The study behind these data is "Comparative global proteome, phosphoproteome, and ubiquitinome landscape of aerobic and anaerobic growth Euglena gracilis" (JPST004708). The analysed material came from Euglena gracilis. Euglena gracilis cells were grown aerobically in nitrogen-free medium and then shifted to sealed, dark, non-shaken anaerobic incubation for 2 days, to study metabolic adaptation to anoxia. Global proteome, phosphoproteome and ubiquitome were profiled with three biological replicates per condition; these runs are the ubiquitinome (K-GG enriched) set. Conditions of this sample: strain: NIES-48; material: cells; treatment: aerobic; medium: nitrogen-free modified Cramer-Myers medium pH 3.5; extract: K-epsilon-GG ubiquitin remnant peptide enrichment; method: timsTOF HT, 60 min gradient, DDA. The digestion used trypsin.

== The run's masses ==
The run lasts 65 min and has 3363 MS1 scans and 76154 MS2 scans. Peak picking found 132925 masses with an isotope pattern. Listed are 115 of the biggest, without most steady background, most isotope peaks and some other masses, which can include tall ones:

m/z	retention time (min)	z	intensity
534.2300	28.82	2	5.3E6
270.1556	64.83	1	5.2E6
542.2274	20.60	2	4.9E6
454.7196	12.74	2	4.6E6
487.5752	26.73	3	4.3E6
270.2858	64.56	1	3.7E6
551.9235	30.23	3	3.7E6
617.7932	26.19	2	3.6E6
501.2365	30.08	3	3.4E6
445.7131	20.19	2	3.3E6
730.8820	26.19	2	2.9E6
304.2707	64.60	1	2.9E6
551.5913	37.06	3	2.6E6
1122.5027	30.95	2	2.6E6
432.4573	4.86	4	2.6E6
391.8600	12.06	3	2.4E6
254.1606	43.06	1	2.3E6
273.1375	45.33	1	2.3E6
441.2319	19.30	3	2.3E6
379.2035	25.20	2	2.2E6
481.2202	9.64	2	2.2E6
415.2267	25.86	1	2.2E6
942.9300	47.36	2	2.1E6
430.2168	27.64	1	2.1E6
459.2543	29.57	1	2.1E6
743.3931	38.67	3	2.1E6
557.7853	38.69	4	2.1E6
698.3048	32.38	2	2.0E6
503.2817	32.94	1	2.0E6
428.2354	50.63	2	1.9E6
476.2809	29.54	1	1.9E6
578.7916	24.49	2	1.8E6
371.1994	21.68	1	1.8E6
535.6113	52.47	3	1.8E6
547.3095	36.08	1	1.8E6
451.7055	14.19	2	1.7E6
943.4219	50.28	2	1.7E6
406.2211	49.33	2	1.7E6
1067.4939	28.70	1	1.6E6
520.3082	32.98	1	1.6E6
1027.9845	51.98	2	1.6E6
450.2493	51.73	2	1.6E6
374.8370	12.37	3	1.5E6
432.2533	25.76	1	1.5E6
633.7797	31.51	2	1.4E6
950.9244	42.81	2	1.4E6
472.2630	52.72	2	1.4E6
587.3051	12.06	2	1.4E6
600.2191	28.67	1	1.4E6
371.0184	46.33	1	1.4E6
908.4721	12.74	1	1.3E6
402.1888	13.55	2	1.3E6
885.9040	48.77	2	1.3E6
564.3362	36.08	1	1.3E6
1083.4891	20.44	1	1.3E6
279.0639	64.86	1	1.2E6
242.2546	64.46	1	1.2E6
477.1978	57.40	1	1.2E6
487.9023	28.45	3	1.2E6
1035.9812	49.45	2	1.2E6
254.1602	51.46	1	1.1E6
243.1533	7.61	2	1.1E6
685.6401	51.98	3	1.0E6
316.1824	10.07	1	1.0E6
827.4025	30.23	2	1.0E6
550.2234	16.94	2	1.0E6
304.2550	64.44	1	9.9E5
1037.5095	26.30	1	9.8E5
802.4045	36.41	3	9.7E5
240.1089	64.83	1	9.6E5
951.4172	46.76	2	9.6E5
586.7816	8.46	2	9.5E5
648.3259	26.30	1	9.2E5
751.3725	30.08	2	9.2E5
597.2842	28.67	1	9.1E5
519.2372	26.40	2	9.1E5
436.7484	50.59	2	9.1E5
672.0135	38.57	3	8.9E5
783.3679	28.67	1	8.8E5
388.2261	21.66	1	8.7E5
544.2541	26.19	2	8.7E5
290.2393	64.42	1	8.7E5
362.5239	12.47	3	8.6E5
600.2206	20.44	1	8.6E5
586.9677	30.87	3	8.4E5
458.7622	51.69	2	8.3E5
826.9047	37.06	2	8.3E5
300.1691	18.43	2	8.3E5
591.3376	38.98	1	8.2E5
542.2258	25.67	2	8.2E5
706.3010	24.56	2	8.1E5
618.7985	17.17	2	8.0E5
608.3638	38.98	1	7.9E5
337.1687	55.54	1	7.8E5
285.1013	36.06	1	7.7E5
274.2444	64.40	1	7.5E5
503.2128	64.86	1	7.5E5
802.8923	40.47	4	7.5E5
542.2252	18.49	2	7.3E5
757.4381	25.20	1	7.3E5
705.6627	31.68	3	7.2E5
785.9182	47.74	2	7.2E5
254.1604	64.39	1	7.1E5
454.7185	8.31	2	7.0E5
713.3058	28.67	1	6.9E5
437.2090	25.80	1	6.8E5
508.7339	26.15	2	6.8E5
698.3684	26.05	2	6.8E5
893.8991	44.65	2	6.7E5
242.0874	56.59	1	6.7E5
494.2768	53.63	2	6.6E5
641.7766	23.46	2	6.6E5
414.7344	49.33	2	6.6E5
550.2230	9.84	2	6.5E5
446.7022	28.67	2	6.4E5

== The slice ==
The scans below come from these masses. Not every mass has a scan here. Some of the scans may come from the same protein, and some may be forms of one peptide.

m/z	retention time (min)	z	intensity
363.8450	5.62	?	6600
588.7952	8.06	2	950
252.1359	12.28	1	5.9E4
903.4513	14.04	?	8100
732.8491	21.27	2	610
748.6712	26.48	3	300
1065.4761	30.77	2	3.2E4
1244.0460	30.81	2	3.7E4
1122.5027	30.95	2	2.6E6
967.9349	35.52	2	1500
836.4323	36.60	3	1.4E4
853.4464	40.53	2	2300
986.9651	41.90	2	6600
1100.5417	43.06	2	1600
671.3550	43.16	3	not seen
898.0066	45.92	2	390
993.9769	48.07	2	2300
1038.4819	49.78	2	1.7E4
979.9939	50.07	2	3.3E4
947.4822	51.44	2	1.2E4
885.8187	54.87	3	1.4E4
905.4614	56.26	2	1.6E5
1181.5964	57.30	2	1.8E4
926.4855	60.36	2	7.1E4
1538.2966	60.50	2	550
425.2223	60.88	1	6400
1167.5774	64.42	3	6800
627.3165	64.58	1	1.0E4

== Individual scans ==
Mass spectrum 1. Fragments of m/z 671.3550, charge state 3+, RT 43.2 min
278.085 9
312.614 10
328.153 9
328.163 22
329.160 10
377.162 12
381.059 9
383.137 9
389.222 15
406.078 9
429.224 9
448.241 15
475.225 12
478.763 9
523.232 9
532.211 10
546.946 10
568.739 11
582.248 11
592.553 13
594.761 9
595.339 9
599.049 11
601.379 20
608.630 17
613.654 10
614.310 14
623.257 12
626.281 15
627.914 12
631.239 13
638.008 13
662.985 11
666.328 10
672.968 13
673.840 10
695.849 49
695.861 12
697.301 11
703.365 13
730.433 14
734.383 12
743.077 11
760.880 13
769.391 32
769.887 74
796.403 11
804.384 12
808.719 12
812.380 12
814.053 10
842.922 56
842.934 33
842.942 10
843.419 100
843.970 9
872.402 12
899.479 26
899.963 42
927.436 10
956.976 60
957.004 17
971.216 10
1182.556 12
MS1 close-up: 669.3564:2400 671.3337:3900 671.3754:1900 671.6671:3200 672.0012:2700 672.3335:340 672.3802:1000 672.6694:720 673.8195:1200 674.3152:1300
Match: VDLFFYRDPEEVLKK(gg) - low, 45% / VDLFFYRDPEEVLK(gg)K - low, 45%
Peak assignments, assuming the first:
478.763 → y7^2
601.379 → y4
614.310 → y9^2
695.861 → y10^2
697.301 → b11-H2O^2
730.433 → y5
760.880 → y11-NH3^2
769.391 → y11^2
812.380 → b13^2
842.942 → y12^2
899.479 → y13^2
957.004 → y14^2

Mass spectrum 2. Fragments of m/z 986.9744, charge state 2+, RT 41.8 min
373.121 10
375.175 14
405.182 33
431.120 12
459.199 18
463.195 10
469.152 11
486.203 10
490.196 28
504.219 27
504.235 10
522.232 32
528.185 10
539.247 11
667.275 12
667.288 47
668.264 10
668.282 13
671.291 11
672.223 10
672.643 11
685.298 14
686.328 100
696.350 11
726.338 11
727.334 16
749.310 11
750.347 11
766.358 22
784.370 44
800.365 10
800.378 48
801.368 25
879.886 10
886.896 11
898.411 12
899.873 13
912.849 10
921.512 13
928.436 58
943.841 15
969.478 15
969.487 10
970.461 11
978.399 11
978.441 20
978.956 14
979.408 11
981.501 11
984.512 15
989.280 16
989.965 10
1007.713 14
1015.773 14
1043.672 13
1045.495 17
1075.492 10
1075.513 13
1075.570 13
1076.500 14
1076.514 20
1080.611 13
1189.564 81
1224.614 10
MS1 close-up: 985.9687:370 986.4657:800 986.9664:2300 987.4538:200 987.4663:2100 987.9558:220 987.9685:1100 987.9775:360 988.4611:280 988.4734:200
Match: SLSYAYVNFQNPVDAER - high, 99%
Peak assignments:
504.219 → internal NFQN
504.235 → b5-H2O
522.232 → b5
667.288 → b6-H2O
668.282 → b6-H2O+i
685.298 → b6
686.328 → y6
726.338 → y12^2
766.358 → b7-H2O
784.370 → b7
800.378 → y7
801.368 → y7+i
886.896 → y15^2
898.411 → b8
928.436 → y8
978.441 → precursor-NH3^2
978.956 → precursor-NH3^2+i
1045.495 → b9
1075.513 → y9
1076.500 → y9+i
1189.564 → y10

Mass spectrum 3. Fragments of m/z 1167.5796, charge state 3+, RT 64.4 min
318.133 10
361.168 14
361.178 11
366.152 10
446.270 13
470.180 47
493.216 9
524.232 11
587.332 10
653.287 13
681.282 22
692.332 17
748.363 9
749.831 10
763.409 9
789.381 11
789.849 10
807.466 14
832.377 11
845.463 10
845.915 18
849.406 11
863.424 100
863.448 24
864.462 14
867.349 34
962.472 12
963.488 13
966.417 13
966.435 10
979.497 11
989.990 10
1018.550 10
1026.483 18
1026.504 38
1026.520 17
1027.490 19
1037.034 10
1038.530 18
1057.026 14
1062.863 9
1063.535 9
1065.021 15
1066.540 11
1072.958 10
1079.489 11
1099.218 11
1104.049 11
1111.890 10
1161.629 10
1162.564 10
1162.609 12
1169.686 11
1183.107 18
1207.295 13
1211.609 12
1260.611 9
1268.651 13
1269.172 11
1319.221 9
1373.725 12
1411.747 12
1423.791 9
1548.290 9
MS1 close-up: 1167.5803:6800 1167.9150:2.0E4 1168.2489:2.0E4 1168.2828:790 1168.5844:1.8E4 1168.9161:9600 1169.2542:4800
Match: (pyro)-QFGPGPNGEVIGFTELALIGM(ox)LFSYPLEYWR - fairly high, 90%
Peak assignments:
653.287 → y4
681.282 → b7
748.363 → y5-H2O
789.381 → y12^2
845.915 → y13^2
863.448 → y6
864.462 → y6+i
867.349 → b9
966.435 → b10
1026.504 → y7
1079.489 → b11
1183.107 → y19^2
1211.609 → y20^2
1260.611 → y9
1373.725 → y10

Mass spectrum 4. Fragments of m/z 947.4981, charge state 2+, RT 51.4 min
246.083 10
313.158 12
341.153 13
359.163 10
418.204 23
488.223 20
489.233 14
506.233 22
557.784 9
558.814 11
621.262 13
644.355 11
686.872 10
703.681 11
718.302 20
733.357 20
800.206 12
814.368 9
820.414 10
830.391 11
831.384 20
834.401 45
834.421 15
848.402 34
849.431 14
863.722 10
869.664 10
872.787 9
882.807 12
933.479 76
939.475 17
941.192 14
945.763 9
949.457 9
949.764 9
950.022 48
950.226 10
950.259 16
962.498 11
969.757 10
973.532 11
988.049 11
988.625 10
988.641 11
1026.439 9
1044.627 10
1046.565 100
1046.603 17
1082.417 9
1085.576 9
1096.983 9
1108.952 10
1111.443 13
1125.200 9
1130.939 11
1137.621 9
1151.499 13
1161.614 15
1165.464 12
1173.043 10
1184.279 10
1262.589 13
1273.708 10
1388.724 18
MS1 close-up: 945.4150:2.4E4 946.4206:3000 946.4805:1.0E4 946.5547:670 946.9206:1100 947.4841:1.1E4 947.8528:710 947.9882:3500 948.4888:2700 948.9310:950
Match: SGTIFDNIIVTDSLAEAK - fairly high, 90%
Peak assignments:
718.302 → b7-NH3
733.357 → y7
820.414 → a8
830.391 → b8-H2O
831.384 → b8-NH3
834.421 → y8
848.402 → b8
933.479 → y9
1046.565 → y10
1161.614 → b11
1273.708 → y12
1388.724 → y13

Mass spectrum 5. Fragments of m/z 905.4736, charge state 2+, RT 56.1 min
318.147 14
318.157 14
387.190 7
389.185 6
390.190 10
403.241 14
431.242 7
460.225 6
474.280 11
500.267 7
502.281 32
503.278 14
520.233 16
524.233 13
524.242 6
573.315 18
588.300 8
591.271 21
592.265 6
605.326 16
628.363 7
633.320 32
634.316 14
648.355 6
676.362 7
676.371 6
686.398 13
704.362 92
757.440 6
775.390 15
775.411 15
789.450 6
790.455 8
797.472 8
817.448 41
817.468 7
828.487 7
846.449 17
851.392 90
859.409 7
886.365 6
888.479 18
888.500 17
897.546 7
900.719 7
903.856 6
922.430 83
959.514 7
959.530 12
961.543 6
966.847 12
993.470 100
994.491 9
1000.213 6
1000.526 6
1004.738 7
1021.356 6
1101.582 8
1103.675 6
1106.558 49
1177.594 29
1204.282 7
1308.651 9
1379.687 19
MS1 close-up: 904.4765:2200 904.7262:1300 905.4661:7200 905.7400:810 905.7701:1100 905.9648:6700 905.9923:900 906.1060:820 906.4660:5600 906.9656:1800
Match: LGFIAMAIAAPTEYWR - high, 99%
Peak assignments:
502.281 → b5
503.278 → b5+i
524.242 → y3
633.320 → b6
634.316 → b6+i
676.371 → a7
704.362 → b7
817.468 → b8
851.392 → y6
888.500 → b9
922.430 → y7
959.530 → b10
993.470 → y8
1106.558 → y9
1177.594 → y10
1308.651 → y11
1379.687 → y12

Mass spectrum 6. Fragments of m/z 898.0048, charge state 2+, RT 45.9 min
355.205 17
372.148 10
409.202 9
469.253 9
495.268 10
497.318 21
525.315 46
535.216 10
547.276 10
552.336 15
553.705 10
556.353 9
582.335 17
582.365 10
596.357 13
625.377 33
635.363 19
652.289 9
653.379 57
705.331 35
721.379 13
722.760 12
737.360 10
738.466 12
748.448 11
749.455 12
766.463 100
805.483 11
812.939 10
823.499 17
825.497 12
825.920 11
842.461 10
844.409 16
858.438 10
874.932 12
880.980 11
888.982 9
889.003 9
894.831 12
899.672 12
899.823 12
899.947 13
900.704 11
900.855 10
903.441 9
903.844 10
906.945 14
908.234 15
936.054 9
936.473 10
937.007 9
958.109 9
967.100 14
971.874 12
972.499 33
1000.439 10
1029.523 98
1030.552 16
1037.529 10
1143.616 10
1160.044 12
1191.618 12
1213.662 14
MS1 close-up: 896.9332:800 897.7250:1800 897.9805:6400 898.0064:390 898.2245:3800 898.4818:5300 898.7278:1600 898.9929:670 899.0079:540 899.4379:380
Match: GLAIGLGAIGPGIGQGTASGK - fairly high, 85%
Peak assignments:
525.315 → b6
582.365 → b7
635.363 → b8-H2O
653.379 → b8
705.331 → y8
748.448 → b9-H2O
766.463 → b9
805.483 → b10-H2O
812.939 → y19^2
823.499 → b10
858.438 → y10-NH3
889.003 → precursor-H2O^2
972.499 → y11
1029.523 → y12
1213.662 → y14

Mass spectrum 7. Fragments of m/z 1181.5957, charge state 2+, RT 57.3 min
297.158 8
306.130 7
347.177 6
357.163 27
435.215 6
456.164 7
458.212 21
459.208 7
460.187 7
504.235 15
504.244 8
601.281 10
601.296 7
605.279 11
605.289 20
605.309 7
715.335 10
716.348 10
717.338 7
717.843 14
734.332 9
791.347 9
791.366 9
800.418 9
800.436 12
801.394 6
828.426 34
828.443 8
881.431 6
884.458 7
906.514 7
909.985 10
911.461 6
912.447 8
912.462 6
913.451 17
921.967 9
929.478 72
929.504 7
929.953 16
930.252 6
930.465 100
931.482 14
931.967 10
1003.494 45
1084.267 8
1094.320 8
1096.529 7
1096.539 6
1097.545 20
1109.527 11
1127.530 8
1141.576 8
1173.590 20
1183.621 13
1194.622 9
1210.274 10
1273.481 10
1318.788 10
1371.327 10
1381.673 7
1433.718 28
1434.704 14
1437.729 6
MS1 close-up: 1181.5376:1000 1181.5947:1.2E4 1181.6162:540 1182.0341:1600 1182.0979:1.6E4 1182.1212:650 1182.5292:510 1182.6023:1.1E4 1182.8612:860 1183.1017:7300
Match: GLWFPNITPPAYLTGEFPADR - high, 99%
Peak assignments:
435.215 → internal YLTG
504.244 → b4
601.296 → b5
605.309 → y5
715.335 → b6
716.348 → y6-H2O
717.338 → y13^2
734.332 → y6
791.366 → y7
800.436 → a7
828.443 → b7
881.431 → y16^2
911.461 → b8-H2O
912.462 → b8-NH3
929.478 → b8
929.953 → y17^2
1003.494 → y18^2
1096.539 → y19^2
1194.622 → b11
1433.718 → y13
1434.704 → y13+i

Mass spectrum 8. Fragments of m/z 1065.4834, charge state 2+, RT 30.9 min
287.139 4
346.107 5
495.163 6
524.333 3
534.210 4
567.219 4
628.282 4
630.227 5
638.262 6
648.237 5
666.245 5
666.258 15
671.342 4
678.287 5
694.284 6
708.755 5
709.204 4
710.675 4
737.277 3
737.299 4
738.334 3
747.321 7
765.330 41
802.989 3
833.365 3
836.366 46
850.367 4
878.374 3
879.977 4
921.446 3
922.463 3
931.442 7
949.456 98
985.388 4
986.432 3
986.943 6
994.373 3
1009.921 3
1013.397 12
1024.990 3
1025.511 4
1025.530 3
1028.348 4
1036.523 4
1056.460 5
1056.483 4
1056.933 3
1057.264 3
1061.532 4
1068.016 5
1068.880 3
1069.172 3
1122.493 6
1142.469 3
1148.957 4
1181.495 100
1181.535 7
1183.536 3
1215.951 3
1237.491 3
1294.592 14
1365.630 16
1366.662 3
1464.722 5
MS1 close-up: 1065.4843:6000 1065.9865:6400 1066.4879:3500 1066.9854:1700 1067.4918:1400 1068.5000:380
Match: ASGYDTAVALPASGDDEEYAK - medium, 75%
Peak assignments:
534.210 → y10-NH3^2
648.237 → b7-H2O
666.258 → b7
737.299 → y6-NH3
747.321 → b8-H2O
765.330 → b8
836.366 → b9
931.442 → b10-H2O
949.456 → b10
986.432 → y19^2
986.943 → y19^2+i
1013.397 → y9
1056.483 → precursor-H2O^2
1056.933 → precursor-NH3^2
1181.495 → y11
1294.592 → y12
1365.630 → y13
1464.722 → y14

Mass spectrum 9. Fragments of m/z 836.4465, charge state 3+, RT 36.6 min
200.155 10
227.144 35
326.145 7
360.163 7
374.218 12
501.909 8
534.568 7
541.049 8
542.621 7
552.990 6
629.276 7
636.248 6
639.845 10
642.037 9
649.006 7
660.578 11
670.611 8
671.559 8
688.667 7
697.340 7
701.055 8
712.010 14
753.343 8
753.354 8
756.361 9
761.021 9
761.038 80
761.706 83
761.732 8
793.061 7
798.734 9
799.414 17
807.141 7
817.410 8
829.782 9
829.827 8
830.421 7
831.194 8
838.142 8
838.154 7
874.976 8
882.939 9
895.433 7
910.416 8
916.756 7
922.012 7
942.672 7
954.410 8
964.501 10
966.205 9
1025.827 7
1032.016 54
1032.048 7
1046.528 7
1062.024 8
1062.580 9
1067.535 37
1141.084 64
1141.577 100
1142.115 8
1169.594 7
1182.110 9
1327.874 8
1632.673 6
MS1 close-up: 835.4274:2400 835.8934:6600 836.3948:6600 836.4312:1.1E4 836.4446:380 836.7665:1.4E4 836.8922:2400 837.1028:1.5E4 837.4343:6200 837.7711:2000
Match: LIFAGK(gg)QLEDGRTLADYNIQK - low, 45% / LIFAGKQLEDGRTLADYNIQK(gg) - low, 45%
Peak assignments, assuming the first:
639.845 → y11^2
697.340 → y12^2
753.354 → y13-NH3^2
798.734 → y20^3
830.421 → precursor-H2O^3
922.012 → b16^2
964.501 → y8
1032.016 → y17^2
1067.535 → y18^2
1141.084 → y19^2
1141.577 → y19^2+i

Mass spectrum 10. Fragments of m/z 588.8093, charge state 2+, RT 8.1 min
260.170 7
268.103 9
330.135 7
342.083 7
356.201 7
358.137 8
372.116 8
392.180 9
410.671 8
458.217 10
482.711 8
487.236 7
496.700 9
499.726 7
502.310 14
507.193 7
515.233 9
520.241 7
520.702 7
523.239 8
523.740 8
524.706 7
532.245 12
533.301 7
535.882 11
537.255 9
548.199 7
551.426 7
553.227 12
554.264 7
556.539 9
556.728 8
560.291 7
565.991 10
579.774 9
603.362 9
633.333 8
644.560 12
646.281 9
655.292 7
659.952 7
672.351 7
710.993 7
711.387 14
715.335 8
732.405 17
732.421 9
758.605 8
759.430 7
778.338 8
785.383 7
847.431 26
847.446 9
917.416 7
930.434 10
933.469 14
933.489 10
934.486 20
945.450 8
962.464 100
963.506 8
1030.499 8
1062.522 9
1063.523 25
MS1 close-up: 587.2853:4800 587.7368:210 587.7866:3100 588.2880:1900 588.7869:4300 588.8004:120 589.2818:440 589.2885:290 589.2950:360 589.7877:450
Match: LTDDETK(gg)LK - fairly high, 90% / LTDDETKLK(gg) - very low, 5%
Peak assignments, assuming the first:
732.421 → y5
847.446 → y6
917.416 → b7
945.450 → y7-NH3
962.464 → y7
1030.499 → b8
1063.523 → y8

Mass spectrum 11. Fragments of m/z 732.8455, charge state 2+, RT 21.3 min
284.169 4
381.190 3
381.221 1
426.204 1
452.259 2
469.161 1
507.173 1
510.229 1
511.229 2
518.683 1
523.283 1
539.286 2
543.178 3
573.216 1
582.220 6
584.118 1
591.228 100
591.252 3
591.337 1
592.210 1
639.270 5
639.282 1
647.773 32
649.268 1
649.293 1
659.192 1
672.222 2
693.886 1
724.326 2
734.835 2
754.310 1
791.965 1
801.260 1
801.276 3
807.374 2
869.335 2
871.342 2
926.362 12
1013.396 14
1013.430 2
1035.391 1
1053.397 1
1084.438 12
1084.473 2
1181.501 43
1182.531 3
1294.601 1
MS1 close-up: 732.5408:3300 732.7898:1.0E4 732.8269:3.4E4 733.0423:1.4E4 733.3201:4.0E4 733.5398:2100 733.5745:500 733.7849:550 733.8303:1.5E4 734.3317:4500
Match: VALPASGDDEEYAK - high, 99%
Peak assignments:
381.221 → y3
582.220 → y11-H2O^2
591.252 → y11^2
639.270 → y12-NH3^2
639.282 → y5
647.773 → y12^2
724.326 → precursor-NH3^2
754.310 → y6
869.335 → y7
926.362 → y8
1013.396 → y9
1084.438 → y10
1084.473 → b11
1181.501 → y11
1294.601 → y12

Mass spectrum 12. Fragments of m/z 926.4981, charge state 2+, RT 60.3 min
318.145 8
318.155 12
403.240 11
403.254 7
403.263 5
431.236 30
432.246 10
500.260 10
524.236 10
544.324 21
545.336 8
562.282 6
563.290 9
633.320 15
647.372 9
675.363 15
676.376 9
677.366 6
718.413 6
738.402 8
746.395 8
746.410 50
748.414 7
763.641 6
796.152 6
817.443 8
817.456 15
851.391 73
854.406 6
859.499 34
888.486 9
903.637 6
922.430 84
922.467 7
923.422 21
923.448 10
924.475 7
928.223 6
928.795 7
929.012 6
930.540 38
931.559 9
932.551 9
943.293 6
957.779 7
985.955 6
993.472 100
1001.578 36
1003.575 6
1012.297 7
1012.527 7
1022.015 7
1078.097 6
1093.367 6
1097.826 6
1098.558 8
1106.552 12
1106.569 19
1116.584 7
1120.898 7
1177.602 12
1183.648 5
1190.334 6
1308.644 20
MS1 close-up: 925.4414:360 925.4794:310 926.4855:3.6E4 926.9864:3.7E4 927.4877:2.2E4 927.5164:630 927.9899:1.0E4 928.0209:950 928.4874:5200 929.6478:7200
Match: LGFILMAIAAPTEYWR - fairly high, 90%
Peak assignments:
544.324 → b5
545.336 → b5+i
675.363 → b6
676.376 → b6+i
746.410 → b7
851.391 → y6
859.499 → b8
922.430 → y7
923.422 → y7+i
923.448 → y7+i
930.540 → b9
931.559 → b9+i
932.551 → b9+2i
993.472 → y8
1001.578 → b10
1106.569 → y9
1177.602 → y10
1308.644 → y11

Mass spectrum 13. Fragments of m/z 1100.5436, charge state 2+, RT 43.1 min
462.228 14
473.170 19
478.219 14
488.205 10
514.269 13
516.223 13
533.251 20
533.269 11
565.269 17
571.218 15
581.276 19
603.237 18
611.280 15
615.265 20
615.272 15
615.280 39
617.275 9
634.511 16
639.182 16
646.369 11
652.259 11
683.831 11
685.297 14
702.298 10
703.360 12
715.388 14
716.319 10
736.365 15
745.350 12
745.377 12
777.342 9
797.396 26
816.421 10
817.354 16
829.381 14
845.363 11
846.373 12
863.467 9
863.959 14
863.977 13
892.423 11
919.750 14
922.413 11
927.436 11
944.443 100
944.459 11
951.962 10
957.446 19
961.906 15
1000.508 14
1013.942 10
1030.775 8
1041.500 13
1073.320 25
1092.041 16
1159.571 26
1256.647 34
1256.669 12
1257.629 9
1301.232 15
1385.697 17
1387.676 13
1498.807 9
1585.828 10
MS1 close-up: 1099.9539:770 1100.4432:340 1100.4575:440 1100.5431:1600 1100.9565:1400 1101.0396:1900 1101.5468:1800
Match: AEVTDVSIEPASPEEIADTVK - fairly high, 90%
Peak assignments:
516.223 → b5
615.280 → b6
646.369 → y6
797.396 → b8-H2O
944.459 → b9
1000.508 → y19^2
1041.500 → b10
1092.041 → precursor-NH3^2
1159.571 → y11
1256.647 → y12
1385.697 → y13
1498.807 → y14
1585.828 → y15

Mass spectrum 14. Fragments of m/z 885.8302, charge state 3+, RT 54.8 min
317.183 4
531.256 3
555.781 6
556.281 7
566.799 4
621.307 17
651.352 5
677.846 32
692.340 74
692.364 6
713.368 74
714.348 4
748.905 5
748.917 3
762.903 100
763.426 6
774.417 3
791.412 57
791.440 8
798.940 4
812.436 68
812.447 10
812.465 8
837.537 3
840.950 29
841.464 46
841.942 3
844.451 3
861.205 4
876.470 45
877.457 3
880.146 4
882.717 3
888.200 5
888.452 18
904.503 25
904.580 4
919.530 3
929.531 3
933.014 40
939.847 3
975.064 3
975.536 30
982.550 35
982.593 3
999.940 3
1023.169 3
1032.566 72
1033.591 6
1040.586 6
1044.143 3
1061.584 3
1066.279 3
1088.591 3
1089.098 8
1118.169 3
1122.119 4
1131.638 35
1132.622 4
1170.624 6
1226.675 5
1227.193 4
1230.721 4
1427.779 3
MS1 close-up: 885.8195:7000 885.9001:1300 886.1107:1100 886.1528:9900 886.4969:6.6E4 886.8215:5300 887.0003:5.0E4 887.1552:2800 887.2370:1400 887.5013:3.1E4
Match: IAEVYHGRLAMLAVVGALVPDYLGK - high, 99%
Peak assignments:
555.781 → b10^2
556.281 → b10^2+i
621.307 → b11^2
651.352 → y13^2
677.846 → b12^2
692.364 → y6
713.368 → b6
762.903 → b14^2
774.417 → y7-NH3
791.440 → y7
812.447 → b15^2
840.950 → b16^2
841.464 → b16^2+i
876.470 → b17^2
880.146 → precursor-NH3^3
904.503 → y8
933.014 → b18^2
975.536 → y9
982.550 → b19^2
1032.566 → y10
1040.586 → y20^2
1088.591 → b21^2
1089.098 → b21^2+i
1122.119 → y21^2
1131.638 → y11
1226.675 → b23^2
1227.193 → y23-H2O^2
1230.721 → y12

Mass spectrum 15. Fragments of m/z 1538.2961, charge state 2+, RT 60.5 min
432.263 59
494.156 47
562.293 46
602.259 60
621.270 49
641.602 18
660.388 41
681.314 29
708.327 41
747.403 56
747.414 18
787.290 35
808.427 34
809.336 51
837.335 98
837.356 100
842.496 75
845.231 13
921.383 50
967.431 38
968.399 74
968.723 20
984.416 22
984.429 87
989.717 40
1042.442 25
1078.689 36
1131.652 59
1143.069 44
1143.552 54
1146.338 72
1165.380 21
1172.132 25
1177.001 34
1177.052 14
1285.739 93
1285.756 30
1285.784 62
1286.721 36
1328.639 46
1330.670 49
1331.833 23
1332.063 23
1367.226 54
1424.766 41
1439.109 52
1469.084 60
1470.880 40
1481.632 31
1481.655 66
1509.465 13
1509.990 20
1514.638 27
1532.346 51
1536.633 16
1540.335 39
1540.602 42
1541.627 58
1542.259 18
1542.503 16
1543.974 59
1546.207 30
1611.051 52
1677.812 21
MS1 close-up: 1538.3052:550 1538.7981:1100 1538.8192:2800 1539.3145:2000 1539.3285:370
Match: ETLSNYEFPGDDIPVIPGSALLSVEALTK - fairly high, 90%
Peak assignments:
660.388 → y6
708.327 → b6
747.414 → y7
837.356 → b7
842.496 → y8-H2O
984.429 → b8
1131.652 → y11
1285.739 → y13
1286.721 → y13+i
1481.632 → b13

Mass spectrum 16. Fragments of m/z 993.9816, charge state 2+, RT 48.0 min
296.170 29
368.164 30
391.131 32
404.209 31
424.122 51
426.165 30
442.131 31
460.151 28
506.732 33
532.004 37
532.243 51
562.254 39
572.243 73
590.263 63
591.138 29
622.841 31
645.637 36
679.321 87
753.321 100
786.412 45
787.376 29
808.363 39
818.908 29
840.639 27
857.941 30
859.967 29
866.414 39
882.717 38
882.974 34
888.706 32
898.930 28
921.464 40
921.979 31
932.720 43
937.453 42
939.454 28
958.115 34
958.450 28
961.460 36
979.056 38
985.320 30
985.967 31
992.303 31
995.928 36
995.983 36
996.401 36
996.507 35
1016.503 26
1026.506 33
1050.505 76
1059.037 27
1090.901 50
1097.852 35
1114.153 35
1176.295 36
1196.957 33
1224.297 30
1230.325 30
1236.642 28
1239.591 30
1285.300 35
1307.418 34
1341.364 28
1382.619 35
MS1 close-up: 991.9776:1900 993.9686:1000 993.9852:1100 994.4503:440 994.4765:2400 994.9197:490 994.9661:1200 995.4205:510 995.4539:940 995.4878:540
Match: SSQSSLYLAELEFENAAK - fairly high, 90%
Peak assignments:
460.151 → b5-NH3
532.243 → y5
572.243 → b6-H2O
590.263 → b6
679.321 → y6
753.321 → b7
808.363 → y7
866.414 → b8
921.464 → y8
937.453 → b9
1050.505 → y9

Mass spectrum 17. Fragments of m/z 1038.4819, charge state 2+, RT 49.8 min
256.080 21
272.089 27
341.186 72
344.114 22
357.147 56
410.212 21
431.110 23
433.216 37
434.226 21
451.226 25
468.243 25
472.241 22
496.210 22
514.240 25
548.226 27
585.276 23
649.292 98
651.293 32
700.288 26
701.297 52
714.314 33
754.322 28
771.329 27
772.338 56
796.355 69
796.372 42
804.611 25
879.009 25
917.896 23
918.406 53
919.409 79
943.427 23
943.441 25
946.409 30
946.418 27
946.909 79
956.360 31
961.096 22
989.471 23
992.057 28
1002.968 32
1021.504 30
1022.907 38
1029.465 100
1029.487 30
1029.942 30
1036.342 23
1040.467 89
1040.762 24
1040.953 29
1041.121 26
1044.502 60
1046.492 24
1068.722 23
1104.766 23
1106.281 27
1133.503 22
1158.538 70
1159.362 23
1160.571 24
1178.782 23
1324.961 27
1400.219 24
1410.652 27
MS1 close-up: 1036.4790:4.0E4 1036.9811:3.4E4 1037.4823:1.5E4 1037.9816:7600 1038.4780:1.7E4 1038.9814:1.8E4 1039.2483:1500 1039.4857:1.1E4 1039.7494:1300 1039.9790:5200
Match: AIGVEDDAFNTFFSETGAGK - high, 99%
Peak assignments:
514.240 → y10-NH3^2
585.276 → b6
649.292 → y7
700.288 → b7
771.329 → b8
796.372 → y8
917.896 → y17^2
918.406 → b9
943.441 → y9
946.418 → y18^2
1002.968 → y19^2
1029.465 → precursor-H2O^2
1029.942 → precursor-NH3^2
1044.502 → y10
1133.503 → b11
1158.538 → y11
1410.652 → b13-NH3

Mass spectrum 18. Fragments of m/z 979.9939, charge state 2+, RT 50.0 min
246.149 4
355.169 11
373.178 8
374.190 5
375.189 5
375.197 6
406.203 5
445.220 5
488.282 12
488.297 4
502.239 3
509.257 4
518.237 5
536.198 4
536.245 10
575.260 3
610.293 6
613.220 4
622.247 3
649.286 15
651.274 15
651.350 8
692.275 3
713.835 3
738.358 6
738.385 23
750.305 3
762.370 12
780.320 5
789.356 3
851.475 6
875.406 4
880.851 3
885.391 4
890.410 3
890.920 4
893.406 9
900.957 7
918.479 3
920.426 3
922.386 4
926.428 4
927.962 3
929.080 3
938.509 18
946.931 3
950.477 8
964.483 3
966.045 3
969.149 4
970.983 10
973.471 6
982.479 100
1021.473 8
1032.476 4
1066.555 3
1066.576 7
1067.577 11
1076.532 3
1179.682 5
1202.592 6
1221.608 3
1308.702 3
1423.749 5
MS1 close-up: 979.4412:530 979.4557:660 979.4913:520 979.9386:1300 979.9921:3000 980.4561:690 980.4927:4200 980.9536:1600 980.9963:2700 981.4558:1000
Match: ASLTYDELQSLSYLEVK - high, 99%
Peak assignments:
488.297 → y4
518.237 → b5-H2O
536.245 → b5
651.274 → b6
651.350 → y5
738.385 → y6
780.320 → b7
851.475 → y7
875.406 → b8-H2O
893.406 → b8
900.957 → y15^2
938.509 → y8
970.983 → precursor-H2O^2
1021.473 → b9
1066.576 → y9
1179.682 → y10
1221.608 → b11
1308.702 → y11
1423.749 → y12

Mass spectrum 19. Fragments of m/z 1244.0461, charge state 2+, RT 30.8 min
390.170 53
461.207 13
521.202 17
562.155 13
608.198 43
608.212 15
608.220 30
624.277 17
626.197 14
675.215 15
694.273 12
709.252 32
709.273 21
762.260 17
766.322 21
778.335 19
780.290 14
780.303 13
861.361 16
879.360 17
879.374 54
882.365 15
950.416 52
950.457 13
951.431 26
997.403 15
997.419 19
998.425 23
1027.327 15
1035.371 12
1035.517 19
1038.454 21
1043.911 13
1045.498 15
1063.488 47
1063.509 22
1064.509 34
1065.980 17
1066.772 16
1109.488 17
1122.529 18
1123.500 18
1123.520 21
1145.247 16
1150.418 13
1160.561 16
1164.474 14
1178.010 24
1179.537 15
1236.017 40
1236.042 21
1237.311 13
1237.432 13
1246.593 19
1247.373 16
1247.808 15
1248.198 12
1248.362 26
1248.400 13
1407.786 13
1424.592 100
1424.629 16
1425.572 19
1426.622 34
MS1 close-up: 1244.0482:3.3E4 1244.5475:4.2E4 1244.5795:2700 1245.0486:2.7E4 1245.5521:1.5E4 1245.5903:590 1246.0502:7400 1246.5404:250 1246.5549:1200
Match: GGASGYDTAVALPASGDDEEYAKEN - fairly high, 90%
Peak assignments:
608.220 → b7
624.277 → y5
709.273 → b8
780.303 → b9
861.361 → b10-H2O
879.374 → b10
882.365 → y7
950.416 → b11
951.431 → b11+i
997.403 → y8
1035.517 → a12
1045.498 → b12-H2O
1063.509 → b12
1160.561 → b13
1178.010 → b24^2
1424.592 → y13

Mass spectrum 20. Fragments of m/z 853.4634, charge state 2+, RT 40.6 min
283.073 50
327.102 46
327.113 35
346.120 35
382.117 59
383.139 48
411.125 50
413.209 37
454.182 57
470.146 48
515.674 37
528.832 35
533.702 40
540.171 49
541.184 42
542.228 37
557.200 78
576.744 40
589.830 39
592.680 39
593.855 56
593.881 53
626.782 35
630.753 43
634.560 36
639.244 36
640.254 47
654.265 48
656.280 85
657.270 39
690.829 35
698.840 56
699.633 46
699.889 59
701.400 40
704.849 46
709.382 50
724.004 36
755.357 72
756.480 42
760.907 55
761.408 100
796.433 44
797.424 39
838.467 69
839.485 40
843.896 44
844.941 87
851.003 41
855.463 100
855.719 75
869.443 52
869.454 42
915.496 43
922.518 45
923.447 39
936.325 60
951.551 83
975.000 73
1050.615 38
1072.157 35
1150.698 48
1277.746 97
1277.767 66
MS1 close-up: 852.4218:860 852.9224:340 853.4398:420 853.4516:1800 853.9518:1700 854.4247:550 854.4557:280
Match: NAGGEGAVVIHQLLAEK - fairly high, 90%
Peak assignments:
656.280 → b8
701.400 → y6
755.357 → b9
760.907 → y15^2
761.408 → y15^2+i
796.433 → y16^2
838.467 → y7
844.941 → precursor-NH3^2
951.551 → y8
1050.615 → y9
1277.767 → y12

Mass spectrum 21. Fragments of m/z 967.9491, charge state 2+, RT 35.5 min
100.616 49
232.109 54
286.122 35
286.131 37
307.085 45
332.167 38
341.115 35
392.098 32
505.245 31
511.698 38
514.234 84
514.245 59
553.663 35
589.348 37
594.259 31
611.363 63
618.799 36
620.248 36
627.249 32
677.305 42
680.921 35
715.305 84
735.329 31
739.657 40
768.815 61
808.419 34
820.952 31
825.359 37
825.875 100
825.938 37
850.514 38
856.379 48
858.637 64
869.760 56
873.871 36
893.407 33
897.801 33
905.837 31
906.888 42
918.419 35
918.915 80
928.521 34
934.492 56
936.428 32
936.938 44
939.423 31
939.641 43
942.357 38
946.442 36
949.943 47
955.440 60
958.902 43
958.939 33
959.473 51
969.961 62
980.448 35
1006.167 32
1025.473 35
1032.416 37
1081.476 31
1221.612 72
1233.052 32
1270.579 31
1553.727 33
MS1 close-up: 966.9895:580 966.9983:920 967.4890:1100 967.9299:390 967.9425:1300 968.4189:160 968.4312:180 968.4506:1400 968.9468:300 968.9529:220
Match: VWLDPNETSDIAM(ox)ANSR - high, 99%
Peak assignments:
594.259 → y5
768.815 → y14^2
825.359 → y15^2
893.407 → y8
918.419 → y16^2
955.440 → b8
958.939 → precursor-H2O^2
980.448 → y9
1081.476 → y10
1270.579 → b11

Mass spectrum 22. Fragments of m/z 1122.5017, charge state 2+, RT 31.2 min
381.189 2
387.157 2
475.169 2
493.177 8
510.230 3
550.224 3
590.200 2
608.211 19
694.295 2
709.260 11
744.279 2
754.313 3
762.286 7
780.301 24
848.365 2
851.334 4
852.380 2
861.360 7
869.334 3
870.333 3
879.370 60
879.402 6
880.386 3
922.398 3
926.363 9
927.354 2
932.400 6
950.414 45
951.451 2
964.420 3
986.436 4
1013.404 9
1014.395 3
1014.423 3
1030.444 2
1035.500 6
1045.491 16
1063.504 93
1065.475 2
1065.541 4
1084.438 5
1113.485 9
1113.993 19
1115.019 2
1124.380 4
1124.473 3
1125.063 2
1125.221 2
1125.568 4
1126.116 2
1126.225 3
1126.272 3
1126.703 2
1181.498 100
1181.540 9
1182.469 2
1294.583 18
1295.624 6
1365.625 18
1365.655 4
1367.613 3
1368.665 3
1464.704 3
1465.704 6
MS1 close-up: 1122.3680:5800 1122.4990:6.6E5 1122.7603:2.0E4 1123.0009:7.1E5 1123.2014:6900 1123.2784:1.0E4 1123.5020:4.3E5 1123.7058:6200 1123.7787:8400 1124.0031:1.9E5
Against scan 19, this peptide measures about 243.09 Da lighter. Shared peaks include scan 19's b7, b8, b9, b10, b11 and b12. Shifted by that mass: scan 19's y8 to 754.313 (y6 here), y13 to 1181.498 (y11 here).
Match: GGASGYDTAVALPASGDDEEYAK - high, 99%
Peak assignments:
590.200 → b7-H2O
608.211 → b7
709.260 → b8
754.313 → y6
762.286 → b9-H2O
780.301 → b9
851.334 → y7-H2O
861.360 → b10-H2O
869.334 → y7
879.370 → b10
880.386 → b10+i
926.363 → y8
927.354 → y8+i
932.400 → b11-H2O
950.414 → b11
986.436 → y19^2
1013.404 → y9
1014.395 → y9+i
1014.423 → y9+i
1035.500 → a12
1045.491 → b12-H2O
1063.504 → b12
1065.475 → y21^2
1084.438 → y10
1113.485 → precursor-H2O^2
1113.993 → precursor-NH3^2
1181.498 → y11
1294.583 → y12
1365.625 → y13
1464.704 → y14

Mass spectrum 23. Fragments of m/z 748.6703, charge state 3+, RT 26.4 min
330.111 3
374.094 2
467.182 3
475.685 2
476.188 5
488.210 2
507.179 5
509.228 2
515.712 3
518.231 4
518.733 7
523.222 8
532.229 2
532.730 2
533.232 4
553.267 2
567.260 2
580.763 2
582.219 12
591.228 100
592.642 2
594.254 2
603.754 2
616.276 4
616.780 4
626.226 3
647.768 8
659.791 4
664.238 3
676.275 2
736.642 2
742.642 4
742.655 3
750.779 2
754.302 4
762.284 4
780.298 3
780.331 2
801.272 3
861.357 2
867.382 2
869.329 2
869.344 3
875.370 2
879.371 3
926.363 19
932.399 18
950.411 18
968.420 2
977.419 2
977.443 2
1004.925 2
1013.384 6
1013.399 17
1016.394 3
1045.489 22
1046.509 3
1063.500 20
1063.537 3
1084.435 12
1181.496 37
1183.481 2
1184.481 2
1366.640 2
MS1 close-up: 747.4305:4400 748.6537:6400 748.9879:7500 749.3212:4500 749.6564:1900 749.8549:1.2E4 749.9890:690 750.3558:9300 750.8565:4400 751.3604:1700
Same neutral mass as scan 22, at another charge, but 5 min earlier. Recurring here: that scan's b11, b12, y6, y7, y8, y9, y10 and y11.
Match: GGASGYDTAVALPASGDDEEYAK - fairly high, 90%
Peak assignments:
591.228 → y11^2
647.768 → y12^2
742.655 → precursor-H2O^3
754.302 → y6
762.284 → b9-H2O
780.331 → b9
861.357 → b10-H2O
867.382 → y17-H2O^2
869.344 → y7
879.371 → b10
926.363 → y8
932.399 → b11-H2O
950.411 → b11
977.443 → y19-H2O^2
1013.399 → y9
1045.489 → b12-H2O
1046.509 → b12-H2O+i
1063.500 → b12
1084.435 → y10
1181.496 → y11

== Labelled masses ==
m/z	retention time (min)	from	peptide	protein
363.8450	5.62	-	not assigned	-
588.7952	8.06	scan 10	LTDDETK(gg)LK (site uncertain)	a variant or close relative of Chloroplast light-harvesting complex I protein Lhca1 (A4QPI5)
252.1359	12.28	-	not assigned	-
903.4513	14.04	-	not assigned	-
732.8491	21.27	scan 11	VALPASGDDEEYAK	PSBO
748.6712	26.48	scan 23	GGASGYDTAVALPASGDDEEYAK	PSBO
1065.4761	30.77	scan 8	ASGYDTAVALPASGDDEEYAK (uncertain)	PSBO, if the peptide is right
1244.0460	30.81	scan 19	GGASGYDTAVALPASGDDEEYAKEN	PSBO
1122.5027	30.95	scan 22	GGASGYDTAVALPASGDDEEYAK	PSBO
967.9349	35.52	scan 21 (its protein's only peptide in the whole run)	VWLDPNETSDIAM(ox)ANSR	60S large subunit ribosomal protein eL19 (A0A7L5NU81) (rests on one peptide)
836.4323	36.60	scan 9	LIFAGK(gg)QLEDGRTLADYNIQK (site uncertain)	Ubiquitin-ribosomal protein eL40 fusion protein (A0A7L5NVQ0)
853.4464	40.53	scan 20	NAGGEGAVVIHQLLAEK	HSP60
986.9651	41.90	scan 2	SLSYAYVNFQNPVDAER	PABP1A
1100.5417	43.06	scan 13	AEVTDVSIEPASPEEIADTVK	TER
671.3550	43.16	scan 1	VDLFFYRDPEEVLKK(gg) (site uncertain)	Small ribosomal subunit protein uS2 (A0A7L5NSZ5)
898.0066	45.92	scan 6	GLAIGLGAIGPGIGQGTASGK	atpH
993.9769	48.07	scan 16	SSQSSLYLAELEFENAAK	atpF
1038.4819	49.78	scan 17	AIGVEDDAFNTFFSETGAGK	TUBA
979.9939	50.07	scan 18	ASLTYDELQSLSYLEVK	PSBO
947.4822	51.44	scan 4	SGTIFDNIIVTDSLAEAK	Calreticulin (Q9ZNY3)
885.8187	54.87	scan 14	IAEVYHGRLAMLAVVGALVPDYLGK	a variant or close relative of Chloroplast light-harvesting complex I protein Lhca1 (A4QPI5)
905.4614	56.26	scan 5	LGFIAMAIAAPTEYWR	a variant or close relative of Chloroplast light-harvesting complex I protein Lhca1 (A4QPI5)
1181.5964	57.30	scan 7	GLWFPNITPPAYLTGEFPADR	Lhca5
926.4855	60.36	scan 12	LGFILMAIAAPTEYWR	Lhca5
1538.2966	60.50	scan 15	ETLSNYEFPGDDIPVIPGSALLSVEALTK	tufA
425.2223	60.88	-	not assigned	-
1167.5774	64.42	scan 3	(pyro)-QFGPGPNGEVIGFTELALIGM(ox)LFSYPLEYWR	Lhca10
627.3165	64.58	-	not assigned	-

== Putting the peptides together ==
- Scans 5, 10 and 14: 3 peptides of Chloroplast light-harvesting complex I protein Lhca1 (A4QPI5, Euglena gracilis) or of its close relatives.
- Scans 7 and 12: 2 peptides of Chloroplast light-harvesting complex I protein (Lhca5, A8HPC6, Euglena gracilis). These scans cover residues 459-474 and 564-584 of its 926 residues.
- Scans 11, 18, 19, 22 and 23: 4 peptides of Oxygen-evolving enhancer protein 1, chloroplastic (PSBO, P46483, Euglena gracilis). These scans cover residues 94-110 and 253-277 of its 338 residues. Scan 8 may belong here too.